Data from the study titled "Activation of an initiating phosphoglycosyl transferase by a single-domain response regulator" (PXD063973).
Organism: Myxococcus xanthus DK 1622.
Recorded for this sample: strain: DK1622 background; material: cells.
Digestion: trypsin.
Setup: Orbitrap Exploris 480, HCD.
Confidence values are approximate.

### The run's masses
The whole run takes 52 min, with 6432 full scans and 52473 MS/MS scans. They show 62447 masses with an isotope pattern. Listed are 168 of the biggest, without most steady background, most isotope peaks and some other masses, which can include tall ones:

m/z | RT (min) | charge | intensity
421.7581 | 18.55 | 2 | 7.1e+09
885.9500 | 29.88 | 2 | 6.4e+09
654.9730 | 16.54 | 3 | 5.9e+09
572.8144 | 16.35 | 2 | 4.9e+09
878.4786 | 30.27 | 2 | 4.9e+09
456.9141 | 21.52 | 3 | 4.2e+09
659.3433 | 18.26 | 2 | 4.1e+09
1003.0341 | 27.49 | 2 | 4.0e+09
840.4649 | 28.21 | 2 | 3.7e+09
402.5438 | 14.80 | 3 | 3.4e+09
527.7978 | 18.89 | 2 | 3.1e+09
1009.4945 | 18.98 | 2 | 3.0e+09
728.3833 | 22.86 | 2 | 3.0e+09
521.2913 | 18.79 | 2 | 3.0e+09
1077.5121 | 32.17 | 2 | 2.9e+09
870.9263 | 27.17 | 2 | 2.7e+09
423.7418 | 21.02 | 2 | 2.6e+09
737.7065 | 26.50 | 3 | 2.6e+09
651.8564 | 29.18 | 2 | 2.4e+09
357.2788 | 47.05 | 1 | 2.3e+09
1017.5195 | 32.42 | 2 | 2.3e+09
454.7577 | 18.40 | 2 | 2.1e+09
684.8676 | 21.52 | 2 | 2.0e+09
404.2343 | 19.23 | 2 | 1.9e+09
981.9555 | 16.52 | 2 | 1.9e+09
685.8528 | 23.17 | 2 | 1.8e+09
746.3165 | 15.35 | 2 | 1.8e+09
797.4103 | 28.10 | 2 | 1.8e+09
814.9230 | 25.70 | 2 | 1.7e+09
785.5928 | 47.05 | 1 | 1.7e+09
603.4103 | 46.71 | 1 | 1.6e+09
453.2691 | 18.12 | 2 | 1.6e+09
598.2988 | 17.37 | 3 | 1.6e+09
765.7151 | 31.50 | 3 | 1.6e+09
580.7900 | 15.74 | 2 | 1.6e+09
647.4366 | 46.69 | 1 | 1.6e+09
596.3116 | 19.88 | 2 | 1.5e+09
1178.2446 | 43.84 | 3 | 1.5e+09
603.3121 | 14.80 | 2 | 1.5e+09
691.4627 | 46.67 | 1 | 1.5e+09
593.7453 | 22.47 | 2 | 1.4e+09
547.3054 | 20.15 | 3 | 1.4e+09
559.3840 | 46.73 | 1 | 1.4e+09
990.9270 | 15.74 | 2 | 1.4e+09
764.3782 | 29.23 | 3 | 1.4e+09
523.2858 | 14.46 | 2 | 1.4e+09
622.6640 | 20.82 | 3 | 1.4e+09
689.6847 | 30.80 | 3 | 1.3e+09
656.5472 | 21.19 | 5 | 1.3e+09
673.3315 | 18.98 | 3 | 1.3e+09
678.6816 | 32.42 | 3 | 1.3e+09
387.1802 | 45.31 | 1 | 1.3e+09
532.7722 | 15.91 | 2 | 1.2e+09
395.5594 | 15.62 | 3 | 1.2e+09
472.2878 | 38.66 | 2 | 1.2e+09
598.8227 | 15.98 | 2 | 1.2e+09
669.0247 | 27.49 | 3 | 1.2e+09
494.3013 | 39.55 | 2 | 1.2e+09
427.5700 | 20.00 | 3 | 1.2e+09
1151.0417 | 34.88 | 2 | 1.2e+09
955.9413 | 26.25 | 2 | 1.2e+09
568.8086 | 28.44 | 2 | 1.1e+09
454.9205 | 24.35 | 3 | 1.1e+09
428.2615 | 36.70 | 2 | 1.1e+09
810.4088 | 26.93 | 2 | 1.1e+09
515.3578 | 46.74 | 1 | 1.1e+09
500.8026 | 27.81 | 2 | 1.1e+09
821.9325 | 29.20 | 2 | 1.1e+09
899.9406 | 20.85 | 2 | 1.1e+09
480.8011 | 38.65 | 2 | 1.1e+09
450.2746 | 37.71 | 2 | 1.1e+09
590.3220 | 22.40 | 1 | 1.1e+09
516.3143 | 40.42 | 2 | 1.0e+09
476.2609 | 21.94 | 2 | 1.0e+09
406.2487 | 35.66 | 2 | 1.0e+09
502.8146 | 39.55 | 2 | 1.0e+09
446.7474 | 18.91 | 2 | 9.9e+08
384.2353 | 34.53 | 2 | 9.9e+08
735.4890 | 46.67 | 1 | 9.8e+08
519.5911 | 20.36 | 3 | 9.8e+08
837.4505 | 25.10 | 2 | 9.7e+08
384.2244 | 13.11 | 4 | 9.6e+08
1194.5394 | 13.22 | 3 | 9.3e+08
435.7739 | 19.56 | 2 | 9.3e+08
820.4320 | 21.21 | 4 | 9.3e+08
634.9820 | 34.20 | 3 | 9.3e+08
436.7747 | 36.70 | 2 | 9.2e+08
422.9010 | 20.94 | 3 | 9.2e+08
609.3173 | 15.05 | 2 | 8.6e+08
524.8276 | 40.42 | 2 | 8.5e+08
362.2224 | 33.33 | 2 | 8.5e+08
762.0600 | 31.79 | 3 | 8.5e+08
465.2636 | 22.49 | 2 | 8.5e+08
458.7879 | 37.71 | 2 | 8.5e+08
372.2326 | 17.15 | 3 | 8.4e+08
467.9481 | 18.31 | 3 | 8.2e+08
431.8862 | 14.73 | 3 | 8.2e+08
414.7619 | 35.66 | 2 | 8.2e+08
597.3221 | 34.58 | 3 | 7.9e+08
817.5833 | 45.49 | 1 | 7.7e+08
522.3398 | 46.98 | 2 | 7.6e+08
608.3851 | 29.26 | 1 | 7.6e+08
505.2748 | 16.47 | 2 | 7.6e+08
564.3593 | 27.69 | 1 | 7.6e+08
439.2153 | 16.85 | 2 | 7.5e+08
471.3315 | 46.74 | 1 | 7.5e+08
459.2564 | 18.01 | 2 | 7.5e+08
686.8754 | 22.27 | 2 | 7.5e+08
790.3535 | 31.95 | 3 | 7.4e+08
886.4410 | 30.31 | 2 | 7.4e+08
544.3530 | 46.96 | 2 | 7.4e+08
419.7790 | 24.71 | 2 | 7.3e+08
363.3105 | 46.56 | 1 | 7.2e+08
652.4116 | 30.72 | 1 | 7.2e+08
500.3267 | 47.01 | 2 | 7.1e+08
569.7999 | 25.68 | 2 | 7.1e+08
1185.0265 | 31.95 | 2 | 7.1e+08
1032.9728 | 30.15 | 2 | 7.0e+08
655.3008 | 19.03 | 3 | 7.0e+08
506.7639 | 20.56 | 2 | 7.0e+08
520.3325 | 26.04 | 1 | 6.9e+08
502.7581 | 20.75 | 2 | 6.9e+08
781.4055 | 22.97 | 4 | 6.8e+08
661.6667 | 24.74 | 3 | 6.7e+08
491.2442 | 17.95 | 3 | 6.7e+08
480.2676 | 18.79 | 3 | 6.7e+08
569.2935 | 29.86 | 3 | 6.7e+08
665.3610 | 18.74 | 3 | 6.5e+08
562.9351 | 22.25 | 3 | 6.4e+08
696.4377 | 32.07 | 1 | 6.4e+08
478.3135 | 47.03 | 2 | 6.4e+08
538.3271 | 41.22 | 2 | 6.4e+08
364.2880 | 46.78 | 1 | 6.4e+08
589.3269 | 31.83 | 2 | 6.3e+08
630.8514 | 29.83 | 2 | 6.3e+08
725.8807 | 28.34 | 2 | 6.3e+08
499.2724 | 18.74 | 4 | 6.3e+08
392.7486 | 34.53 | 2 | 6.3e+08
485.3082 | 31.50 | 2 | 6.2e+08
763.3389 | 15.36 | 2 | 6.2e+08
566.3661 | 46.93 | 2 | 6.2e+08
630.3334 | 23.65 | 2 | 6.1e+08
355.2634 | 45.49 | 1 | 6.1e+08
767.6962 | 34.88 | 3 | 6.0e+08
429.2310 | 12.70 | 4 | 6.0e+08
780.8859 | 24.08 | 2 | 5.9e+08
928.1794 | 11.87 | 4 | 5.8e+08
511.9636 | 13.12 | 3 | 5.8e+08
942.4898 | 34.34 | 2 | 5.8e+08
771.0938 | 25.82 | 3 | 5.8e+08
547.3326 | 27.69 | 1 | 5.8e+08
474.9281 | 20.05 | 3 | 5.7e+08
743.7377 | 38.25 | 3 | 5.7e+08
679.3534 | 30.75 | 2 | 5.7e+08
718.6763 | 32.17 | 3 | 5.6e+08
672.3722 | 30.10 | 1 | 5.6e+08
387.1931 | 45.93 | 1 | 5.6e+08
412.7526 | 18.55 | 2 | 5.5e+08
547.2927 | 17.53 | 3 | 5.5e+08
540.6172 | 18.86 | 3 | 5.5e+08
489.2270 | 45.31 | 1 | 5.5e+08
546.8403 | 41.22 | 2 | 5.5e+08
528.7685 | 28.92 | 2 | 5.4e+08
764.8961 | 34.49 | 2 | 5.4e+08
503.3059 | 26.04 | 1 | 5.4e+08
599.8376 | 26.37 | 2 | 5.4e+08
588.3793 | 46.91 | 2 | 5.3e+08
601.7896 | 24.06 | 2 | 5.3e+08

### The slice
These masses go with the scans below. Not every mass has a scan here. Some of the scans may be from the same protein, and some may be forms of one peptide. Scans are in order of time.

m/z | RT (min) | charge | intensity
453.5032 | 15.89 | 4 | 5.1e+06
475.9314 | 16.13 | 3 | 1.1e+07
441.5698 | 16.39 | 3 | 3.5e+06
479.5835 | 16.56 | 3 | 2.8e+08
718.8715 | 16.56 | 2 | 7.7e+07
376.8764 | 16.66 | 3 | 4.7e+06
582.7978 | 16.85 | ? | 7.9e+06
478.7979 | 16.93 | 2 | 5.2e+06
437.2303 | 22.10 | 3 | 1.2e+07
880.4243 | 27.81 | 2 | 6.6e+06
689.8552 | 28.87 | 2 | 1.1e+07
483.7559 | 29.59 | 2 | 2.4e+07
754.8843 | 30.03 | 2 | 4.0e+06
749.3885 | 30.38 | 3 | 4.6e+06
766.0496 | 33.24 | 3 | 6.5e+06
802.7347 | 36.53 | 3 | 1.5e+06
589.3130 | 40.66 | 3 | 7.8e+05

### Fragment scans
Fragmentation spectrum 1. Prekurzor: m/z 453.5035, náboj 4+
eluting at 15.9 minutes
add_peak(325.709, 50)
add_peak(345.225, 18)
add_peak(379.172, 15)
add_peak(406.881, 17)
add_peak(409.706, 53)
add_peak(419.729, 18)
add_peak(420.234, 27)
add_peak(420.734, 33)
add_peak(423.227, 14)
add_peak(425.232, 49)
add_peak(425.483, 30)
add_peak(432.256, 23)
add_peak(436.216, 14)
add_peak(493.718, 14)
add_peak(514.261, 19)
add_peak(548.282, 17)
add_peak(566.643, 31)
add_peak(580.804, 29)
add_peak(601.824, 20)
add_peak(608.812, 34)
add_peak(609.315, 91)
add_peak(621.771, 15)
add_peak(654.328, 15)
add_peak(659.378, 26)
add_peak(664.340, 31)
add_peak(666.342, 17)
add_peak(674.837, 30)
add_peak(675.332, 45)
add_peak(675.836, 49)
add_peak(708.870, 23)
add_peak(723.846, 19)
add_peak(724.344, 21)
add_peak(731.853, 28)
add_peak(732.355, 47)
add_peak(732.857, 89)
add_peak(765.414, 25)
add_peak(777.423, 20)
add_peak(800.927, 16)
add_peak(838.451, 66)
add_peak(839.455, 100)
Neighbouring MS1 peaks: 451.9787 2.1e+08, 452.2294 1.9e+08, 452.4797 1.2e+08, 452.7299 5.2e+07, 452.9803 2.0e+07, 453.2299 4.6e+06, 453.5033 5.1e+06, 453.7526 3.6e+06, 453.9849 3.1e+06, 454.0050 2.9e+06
First choice: IPAIVDHATQDHRPLK - 90%
Protein: Glutathione S-transferase domain protein (MXAN_0864, Q1DDZ8)
Peak annotations:
y5^2+	325.709
y15^4+	425.232
y15^4+ isotope	425.483
y15^3+	566.643
y10^2+	601.824
y12^2+	708.870
y13^2+	765.414
y14^2+	800.927

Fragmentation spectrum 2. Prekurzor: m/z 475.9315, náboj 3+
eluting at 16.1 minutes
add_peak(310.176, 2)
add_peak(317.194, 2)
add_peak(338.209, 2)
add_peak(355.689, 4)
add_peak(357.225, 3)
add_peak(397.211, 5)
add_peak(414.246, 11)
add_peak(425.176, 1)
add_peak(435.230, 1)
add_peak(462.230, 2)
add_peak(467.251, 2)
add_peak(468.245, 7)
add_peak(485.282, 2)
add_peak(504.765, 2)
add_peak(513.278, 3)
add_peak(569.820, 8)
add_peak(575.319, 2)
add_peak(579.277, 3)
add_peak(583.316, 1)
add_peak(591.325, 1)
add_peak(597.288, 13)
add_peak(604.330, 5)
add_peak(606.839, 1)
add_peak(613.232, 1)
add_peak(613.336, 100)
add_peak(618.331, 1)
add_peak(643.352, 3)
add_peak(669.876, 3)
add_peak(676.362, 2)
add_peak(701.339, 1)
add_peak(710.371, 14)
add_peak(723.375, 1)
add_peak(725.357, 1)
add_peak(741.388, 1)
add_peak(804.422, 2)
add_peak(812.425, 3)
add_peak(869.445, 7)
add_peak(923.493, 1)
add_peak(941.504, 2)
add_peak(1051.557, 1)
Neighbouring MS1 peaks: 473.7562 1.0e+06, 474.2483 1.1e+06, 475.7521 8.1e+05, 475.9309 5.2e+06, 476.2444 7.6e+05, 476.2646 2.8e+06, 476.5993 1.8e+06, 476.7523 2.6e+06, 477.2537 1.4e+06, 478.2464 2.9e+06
First choice: SLSLRPEGTAPAAR - 99%
Protein: Histidine--tRNA ligase (hisS, Q1D613)
Peak annotations:
y3	317.194
internal-SLR	357.225
y4	414.246
y9^2+	435.230
y5	485.282
y10-17^2+	504.765
y10^2+	513.278
y11^2+	569.820
y12-18^2+	604.330
y12^2+	613.336
y7	643.352
y13^2+	669.876
y9	869.445
b9-18	923.493
b9	941.504
Probably co-isolated: EIIEASYK (2+, m/z 476.75): y2 310.176, y3 397.211, y4 468.245, y5 597.288, y6 710.371

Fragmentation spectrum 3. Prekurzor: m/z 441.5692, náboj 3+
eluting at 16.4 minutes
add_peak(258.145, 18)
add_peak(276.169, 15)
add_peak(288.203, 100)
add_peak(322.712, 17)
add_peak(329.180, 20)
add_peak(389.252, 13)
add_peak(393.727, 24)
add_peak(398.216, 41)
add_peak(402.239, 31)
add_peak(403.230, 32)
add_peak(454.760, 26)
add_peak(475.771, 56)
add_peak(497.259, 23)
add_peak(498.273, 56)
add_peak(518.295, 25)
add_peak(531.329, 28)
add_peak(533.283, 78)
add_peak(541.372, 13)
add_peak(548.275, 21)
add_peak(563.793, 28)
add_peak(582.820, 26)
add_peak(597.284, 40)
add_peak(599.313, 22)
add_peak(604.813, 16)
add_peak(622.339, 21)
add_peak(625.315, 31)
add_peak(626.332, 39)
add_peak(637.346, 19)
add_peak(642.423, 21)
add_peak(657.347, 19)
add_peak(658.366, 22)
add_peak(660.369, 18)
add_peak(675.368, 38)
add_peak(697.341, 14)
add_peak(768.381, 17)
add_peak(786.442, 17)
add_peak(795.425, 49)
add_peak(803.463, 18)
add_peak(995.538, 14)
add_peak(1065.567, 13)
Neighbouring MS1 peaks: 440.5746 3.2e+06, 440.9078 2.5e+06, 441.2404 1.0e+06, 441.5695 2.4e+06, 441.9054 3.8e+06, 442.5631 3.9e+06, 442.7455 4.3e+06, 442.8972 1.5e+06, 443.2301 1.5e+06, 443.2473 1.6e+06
First choice: ASVDFKDQATLK - 99%
Protein: Small ribosomal subunit protein bS18 (rpsR, Q1D290)
Peak annotations:
b3	258.145
y6-18^2+	329.180
y7-17^2+	393.727
y7^2+	402.239
y8^2+	475.771
y9^2+	533.283
y10^2+	582.820
y11^2+	626.332
y6-18	657.347
y6	675.368
y7-17	786.442
y7	803.463
y9	1065.567

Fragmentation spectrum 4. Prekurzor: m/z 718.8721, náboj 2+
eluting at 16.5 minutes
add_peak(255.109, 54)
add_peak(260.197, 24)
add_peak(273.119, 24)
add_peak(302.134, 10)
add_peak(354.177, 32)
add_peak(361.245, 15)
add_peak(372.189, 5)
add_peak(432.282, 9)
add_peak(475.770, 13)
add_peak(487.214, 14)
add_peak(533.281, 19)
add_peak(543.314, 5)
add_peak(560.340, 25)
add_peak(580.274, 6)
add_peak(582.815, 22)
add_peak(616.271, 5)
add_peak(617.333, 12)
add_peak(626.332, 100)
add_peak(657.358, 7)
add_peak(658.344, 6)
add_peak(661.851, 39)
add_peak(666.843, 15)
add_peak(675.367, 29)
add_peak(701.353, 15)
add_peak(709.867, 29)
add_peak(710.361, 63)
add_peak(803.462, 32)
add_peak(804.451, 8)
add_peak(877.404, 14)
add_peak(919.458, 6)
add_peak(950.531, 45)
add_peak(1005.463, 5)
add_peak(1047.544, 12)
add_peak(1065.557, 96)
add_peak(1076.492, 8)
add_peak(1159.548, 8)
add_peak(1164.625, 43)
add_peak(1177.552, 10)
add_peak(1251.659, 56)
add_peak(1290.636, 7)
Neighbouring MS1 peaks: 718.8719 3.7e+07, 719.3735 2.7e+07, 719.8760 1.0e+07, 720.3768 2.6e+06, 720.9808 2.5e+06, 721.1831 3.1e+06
Compared with scan 3, the neutral mass is about 114.04 Da heavier. Shared peaks include that scan's y6, y7, y8^2+, y9, y9^2+, y10^2+ and y11^2+. Moved by the same mass: scan 3's b3 to 372.189 (b4 here).
First choice: NASVDFKDQATLK - 99%
Protein: Small ribosomal subunit protein bS18 (rpsR, Q1D290)
Peak annotations:
b3-18	255.109
y2	260.197
b3	273.119
internal-SVD	302.134
b4-18	354.177
y3	361.245
b4	372.189
y4	432.282
y8^2+	475.770
b5	487.214
y9^2+	533.281
y5-17	543.314
y5	560.340
b11-18^2+	580.274
y10^2+	582.815
b6-18	616.271
y11-18^2+	617.333
y11^2+	626.332
y6-18	657.358
y6-17	658.344
y12^2+	661.851
y6	675.367
p-18^2+	709.867
p-17^2+	710.361
y7	803.462
b8	877.404
y8	950.531
b9	1005.463
y9-18	1047.544
y9	1065.557
b10	1076.492
y10	1164.625
b11	1177.552
y11	1251.659
b12	1290.636

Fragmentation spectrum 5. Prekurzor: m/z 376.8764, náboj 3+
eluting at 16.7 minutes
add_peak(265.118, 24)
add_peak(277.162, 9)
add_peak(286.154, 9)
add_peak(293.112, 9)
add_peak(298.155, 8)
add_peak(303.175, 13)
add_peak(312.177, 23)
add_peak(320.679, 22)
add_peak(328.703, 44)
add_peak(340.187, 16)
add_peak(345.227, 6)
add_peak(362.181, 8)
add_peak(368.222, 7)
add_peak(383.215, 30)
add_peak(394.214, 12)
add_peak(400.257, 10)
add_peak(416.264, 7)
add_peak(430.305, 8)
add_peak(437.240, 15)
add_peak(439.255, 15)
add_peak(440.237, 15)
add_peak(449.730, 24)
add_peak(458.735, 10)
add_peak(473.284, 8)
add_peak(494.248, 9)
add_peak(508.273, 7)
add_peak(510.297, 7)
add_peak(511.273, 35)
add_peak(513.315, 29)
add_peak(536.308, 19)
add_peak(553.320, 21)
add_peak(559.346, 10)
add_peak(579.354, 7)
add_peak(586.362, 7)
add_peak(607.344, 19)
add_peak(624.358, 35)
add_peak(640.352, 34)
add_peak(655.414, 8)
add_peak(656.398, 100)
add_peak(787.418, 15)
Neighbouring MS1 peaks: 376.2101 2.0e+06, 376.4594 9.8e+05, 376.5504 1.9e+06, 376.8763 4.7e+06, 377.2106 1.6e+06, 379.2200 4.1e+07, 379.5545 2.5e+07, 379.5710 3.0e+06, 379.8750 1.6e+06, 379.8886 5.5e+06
First choice: LVEYLQAHR - 99%
Protein: Histidine--tRNA ligase (hisS, Q1D613)
Peak annotations:
y2	312.177
y3	383.215
y6^2+	394.214
y7-18^2+	449.730
y7^2+	458.735
y4-17	494.248
y8^2+	508.273
y4	511.273
y5	624.358
y6	787.418

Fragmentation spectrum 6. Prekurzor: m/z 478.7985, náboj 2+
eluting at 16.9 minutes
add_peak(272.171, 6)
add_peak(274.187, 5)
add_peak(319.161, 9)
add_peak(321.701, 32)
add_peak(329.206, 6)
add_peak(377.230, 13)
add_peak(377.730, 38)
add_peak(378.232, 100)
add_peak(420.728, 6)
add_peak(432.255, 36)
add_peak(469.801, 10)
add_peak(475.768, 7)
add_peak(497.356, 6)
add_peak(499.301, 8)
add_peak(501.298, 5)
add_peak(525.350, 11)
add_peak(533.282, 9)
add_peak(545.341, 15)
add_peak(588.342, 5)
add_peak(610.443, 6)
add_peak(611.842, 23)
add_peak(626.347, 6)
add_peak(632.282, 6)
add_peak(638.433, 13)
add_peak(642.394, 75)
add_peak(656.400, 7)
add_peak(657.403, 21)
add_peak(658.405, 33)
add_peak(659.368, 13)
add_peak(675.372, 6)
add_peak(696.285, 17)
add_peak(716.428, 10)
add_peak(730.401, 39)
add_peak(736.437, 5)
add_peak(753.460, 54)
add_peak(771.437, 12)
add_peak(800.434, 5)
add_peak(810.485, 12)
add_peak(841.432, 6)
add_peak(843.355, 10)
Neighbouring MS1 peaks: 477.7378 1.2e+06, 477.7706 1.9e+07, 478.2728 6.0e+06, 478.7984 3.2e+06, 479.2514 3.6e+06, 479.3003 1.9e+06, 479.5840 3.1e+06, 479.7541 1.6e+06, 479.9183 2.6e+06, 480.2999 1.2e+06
First choice: RLVGVLDGK - 99%
Protein: Glutathione S-transferase domain protein (MXAN_0864, Q1DDZ8)
Peak annotations:
y3	319.161
b7^2+	377.230
a5	497.356
b5	525.350
a6	610.443
b6	638.433
b7-17	736.437
b7	753.460
b8	810.485

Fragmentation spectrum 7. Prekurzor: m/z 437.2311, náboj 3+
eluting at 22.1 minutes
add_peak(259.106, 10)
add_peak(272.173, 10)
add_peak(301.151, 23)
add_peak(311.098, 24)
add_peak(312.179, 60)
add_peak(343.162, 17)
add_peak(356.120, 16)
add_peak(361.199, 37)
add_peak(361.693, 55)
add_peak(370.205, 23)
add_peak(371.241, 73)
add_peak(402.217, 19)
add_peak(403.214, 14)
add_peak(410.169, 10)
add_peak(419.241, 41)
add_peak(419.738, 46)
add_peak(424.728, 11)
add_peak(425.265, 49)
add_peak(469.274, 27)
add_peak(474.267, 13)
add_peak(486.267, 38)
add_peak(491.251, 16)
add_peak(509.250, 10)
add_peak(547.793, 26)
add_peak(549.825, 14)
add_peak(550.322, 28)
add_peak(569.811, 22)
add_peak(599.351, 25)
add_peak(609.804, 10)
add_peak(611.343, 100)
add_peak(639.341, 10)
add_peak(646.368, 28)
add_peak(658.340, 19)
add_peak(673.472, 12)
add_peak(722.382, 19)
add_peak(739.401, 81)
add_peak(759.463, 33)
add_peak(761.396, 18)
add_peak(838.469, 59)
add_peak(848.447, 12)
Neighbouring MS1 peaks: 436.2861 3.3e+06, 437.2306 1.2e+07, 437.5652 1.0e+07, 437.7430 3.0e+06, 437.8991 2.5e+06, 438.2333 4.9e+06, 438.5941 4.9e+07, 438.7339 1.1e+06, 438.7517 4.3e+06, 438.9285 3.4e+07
First choice: GNSNVVQWLHR - 99%
Protein: Glutathione S-transferase domain protein (MXAN_0864, Q1DDZ8)
Peak annotations:
b3	259.106
internal-SNV	301.151
y2	312.179
b4-17	356.120
y5-17^2+	361.693
y5^2+	370.205
y6^2+	419.738
y3	425.265
y7^2+	469.274
y9^2+	569.811
y4	611.343
y5-17	722.382
y5	739.401
y6	838.469

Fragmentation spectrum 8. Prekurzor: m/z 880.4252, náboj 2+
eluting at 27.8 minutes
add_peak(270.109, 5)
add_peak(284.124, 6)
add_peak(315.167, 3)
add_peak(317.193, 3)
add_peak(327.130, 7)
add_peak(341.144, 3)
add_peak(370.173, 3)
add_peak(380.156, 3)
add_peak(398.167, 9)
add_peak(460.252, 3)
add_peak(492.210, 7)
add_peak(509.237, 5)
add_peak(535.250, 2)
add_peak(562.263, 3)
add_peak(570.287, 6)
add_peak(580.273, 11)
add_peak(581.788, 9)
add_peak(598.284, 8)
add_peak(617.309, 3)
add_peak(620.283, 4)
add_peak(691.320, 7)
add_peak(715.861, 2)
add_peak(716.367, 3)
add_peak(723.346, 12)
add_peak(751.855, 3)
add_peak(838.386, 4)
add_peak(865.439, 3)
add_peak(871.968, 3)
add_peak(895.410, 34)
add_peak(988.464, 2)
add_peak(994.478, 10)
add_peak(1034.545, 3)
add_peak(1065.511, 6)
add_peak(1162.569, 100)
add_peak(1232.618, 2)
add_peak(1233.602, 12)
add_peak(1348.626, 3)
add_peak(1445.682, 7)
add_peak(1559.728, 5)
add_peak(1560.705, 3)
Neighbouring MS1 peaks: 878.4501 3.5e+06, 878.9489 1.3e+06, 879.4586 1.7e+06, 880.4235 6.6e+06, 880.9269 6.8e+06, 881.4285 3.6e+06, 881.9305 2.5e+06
First choice: SLGGPDAPAVGFAC(+57.02)GLDR - 99%
Protein: Histidine--tRNA ligase (hisS, Q1D613)
Peak annotations:
internal-GPD	270.109
internal-PDA	284.124
b4	315.167
internal-GGPD	327.130
internal-GPDA	341.144
y4	460.252
b6-18	509.237
a7	570.287
b7-18	580.273
y11^2+	581.788
b7	598.284
y12^2+	617.309
y5	620.283
y6	691.320
y14^2+	723.346
y15^2+	751.855
y7	838.386
b10	865.439
y8	895.410
y9	994.478
y10	1065.511
y11	1162.569
y12	1233.602
y13	1348.626
y14	1445.682
y16	1559.728

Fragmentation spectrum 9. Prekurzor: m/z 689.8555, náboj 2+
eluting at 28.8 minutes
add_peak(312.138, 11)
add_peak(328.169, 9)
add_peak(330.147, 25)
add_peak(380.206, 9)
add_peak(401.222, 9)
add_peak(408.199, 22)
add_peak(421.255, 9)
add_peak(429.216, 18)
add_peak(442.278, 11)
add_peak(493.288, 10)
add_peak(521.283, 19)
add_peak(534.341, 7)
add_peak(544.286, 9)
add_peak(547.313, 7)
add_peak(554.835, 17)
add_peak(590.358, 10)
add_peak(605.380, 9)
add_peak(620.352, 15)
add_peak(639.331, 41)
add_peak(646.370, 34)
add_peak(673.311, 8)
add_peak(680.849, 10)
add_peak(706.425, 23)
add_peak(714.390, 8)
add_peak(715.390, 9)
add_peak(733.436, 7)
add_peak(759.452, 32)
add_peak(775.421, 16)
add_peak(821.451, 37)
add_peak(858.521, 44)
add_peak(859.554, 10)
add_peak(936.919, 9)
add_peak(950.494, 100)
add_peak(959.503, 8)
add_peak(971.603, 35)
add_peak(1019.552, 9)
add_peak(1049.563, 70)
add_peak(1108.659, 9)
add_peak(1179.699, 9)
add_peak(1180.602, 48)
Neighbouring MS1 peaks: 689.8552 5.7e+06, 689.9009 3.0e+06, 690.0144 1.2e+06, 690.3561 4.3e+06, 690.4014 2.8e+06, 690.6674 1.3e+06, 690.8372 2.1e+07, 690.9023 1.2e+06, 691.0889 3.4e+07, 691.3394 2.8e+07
First choice: TPMVEDTALFVR - 99%
Protein: Histidine--tRNA ligase (hisS, Q1D613)
Peak annotations:
b3-18	312.138
internal-PMV	328.169
b3	330.147
a4	401.222
y3	421.255
b4	429.216
y4	534.341
y5	605.380
y11^2+	639.331
p-18^2+	680.849
y6	706.425
y7	821.451
y8	950.494
y9	1049.563
y10	1180.602
Probably co-isolated: AQAHLVLGFPGIR (2+, m/z 689.90): b4 408.199, y4 442.278, b5 521.283, b6 620.352, y6 646.370, b7 733.436, y7 759.452, y8 858.521, y9 971.603, y10 1108.659, y11 1179.699

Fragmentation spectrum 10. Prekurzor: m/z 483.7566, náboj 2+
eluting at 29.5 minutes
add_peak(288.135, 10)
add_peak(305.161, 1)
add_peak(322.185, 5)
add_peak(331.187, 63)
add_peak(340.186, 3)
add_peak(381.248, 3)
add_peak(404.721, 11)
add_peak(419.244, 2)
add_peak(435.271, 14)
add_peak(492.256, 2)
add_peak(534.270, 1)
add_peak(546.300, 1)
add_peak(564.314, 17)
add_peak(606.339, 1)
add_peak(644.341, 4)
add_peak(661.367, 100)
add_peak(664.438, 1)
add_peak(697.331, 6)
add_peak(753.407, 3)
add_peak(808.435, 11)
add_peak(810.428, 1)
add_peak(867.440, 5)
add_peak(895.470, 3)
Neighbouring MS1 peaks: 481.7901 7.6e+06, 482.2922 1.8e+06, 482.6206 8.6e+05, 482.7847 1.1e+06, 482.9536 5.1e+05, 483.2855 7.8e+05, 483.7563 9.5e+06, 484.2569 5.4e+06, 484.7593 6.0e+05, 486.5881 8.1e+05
First choice: ASFPELFR - 99%
Protein: Glutathione S-transferase domain protein (MXAN_0864, Q1DDZ8)
Peak annotations:
b3-18	288.135
y2-17	305.161
y2	322.185
y5^2+	331.187
internal-PEL	340.186
y6^2+	404.721
y3	435.271
y4-18	546.300
y4	564.314
y5-17	644.341
y5	661.367
y6	808.435
y7	895.470
Probably co-isolated: VGIYDMLR (2+, m/z 483.76): y3 419.244, y4 534.270, y5 697.331, y7 867.440

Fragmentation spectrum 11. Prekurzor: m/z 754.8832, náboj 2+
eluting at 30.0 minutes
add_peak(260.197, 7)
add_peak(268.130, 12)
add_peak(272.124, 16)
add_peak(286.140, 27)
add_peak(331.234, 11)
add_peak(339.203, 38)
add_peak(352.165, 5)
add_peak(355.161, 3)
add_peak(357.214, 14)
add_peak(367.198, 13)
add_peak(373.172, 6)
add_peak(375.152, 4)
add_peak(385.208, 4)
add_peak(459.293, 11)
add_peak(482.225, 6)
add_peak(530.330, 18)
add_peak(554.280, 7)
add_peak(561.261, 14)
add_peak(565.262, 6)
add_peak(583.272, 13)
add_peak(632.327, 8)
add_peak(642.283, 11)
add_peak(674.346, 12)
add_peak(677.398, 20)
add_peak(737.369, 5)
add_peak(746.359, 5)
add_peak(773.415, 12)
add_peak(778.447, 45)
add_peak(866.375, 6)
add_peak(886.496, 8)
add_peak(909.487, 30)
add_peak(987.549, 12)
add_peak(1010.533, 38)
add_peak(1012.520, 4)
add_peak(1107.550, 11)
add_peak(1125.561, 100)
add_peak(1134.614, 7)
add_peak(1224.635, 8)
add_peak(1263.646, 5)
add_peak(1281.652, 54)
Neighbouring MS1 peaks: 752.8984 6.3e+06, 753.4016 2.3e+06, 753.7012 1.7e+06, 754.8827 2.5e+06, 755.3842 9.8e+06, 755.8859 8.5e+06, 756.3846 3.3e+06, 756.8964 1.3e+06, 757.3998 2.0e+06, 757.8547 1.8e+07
First choice: SSAEFTLVLGEAER - 90%
Protein: Histidine--tRNA ligase (hisS, Q1D613)
Peak annotations:
b4	375.152
y5	561.261
y11^2+	632.327
y6	674.346
p-17^2+	746.359
y7	773.415
y8	886.496
y9	987.549
y10	1134.614
y11	1263.646

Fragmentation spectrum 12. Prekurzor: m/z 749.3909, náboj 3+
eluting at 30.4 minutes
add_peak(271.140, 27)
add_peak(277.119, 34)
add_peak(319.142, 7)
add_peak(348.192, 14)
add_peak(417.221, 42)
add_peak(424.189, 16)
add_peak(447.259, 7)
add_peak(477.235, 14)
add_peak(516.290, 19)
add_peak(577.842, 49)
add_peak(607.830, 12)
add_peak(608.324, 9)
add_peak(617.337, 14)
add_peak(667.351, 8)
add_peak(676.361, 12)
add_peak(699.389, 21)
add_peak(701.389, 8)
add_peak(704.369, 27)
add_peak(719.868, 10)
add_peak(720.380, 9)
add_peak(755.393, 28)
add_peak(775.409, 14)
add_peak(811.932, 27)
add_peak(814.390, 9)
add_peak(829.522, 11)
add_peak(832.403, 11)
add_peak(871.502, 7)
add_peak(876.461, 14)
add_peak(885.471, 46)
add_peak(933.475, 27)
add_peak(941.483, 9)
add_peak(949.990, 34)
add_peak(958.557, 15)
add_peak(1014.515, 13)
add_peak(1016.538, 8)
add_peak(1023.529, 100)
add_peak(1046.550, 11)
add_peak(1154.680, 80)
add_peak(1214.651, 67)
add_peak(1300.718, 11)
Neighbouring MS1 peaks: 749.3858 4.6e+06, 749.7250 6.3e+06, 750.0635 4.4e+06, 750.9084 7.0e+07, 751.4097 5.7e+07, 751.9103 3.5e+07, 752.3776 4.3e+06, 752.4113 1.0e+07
First choice: TVFEFIASHPALGTASTVGAGGR - 99%
Protein: Histidine--tRNA ligase (hisS, Q1D613)
Peak annotations:
internal-FE	277.119
b3	348.192
y5	417.221
internal-FEF	424.189
b4	477.235
y6	516.290
y14^2+	607.830
y7	617.337
y15-18^2+	667.351
y15^2+	676.361
y8	704.369
y16^2+	719.868
y17^2+	755.393
y9	775.409
y18^2+	811.932
y10	876.461
y19^2+	885.471
y11	933.475
y20-17^2+	941.483
y20^2+	949.990
b9-18	1014.515
y21^2+	1023.529
y14	1214.651

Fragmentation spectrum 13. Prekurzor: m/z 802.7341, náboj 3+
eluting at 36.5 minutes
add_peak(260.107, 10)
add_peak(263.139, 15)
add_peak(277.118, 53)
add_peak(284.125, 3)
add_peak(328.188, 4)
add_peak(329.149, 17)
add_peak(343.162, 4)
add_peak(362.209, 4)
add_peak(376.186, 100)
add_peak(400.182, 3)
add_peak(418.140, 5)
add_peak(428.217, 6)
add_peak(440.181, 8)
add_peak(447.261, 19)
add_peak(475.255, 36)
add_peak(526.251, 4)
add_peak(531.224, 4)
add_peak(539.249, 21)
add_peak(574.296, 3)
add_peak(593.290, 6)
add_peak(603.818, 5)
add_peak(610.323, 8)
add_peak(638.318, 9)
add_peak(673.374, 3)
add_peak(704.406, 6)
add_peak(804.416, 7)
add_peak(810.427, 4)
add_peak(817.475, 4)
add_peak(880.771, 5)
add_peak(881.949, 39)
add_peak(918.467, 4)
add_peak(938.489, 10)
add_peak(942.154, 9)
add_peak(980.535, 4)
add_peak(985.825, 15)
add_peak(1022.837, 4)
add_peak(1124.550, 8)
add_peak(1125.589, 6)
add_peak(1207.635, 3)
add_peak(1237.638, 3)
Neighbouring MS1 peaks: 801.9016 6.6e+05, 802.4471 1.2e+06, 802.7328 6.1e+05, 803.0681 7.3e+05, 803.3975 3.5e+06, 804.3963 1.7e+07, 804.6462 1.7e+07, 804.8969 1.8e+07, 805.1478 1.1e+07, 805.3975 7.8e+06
First choice: GMNDLLPGEIEIWQHVEAQAR - 90%
Protein: Histidine--tRNA ligase (hisS, Q1D613)
Peak annotations:
b4	418.140
y4-17	428.217
b5	531.224
y5	574.296
y10-18^2+	610.323
y6	673.374
y7	810.427
y15^2+	881.949
y8	938.489
y9	1124.550
y10	1237.638

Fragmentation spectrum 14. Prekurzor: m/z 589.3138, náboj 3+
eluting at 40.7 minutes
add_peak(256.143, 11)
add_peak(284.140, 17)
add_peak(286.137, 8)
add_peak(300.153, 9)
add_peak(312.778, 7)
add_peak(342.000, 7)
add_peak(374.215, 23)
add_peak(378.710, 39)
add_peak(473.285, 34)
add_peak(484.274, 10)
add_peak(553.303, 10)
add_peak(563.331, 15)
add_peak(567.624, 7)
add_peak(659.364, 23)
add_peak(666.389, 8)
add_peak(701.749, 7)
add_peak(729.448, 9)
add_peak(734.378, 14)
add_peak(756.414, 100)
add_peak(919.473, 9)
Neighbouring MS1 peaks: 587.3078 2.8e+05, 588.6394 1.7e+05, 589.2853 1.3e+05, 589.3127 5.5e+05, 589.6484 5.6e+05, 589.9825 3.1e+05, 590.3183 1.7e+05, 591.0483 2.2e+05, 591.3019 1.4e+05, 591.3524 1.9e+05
First choice: YSIADIALYPWVAGAR - 90%
Protein: Glutathione S-transferase domain protein (MXAN_0864, Q1DDZ8)
Peak annotations:
internal-PW-28	256.143
internal-PW	284.140
internal-IAD	300.153
y4	374.215
y7^2+	378.710
y5	473.285
y6	659.364
b7	734.378
y7	756.414
y8	919.473

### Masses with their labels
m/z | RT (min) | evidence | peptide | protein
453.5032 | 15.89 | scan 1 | IPAIVDHATQDHRPLK | Glutathione S-transferase domain protein (Q1DDZ8)
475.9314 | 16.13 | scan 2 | SLSLRPEGTAPAAR | hisS
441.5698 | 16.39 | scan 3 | ASVDFKDQATLK | rpsR
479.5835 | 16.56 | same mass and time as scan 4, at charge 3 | NASVDFKDQATLK | rpsR
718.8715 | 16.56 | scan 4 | NASVDFKDQATLK | rpsR
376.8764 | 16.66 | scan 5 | LVEYLQAHR | hisS
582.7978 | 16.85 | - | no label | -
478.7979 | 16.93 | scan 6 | RLVGVLDGK | Glutathione S-transferase domain protein (Q1DDZ8)
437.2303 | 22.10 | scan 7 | GNSNVVQWLHR | Glutathione S-transferase domain protein (Q1DDZ8)
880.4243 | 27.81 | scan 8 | SLGGPDAPAVGFAC(+57.02)GLDR | hisS
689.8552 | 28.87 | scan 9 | TPMVEDTALFVR | hisS
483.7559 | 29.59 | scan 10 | ASFPELFR | Glutathione S-transferase domain protein (Q1DDZ8)
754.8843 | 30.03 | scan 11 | SSAEFTLVLGEAER | hisS
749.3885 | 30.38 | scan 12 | TVFEFIASHPALGTASTVGAGGR | hisS
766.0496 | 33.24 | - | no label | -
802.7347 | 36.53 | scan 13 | GMNDLLPGEIEIWQHVEAQAR | hisS
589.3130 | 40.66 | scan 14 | YSIADIALYPWVAGAR | Glutathione S-transferase domain protein (Q1DDZ8)

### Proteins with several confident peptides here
- Scans 1, 6, 7, 10 and 14: 5 peptides of Glutathione S-transferase domain protein (MXAN_0864, Q1DDZ8). These scans cover residues 52-67, 138-146 and 157-191 of its 208 residues.
- Scans 2, 5, 8, 9, 11, 12 and 13: 7 peptides of Histidine--tRNA ligase (hisS, Q1D613). These scans cover residues 10-30, 43-54, 77-90, 181-189, 267-289, 296-313 and 377-390 of its 425 residues.
- Scans 3 and 4: 2 peptides of Small ribosomal subunit protein bS18 (rpsR, Q1D290). These scans cover residues 74-86 of its 131 residues.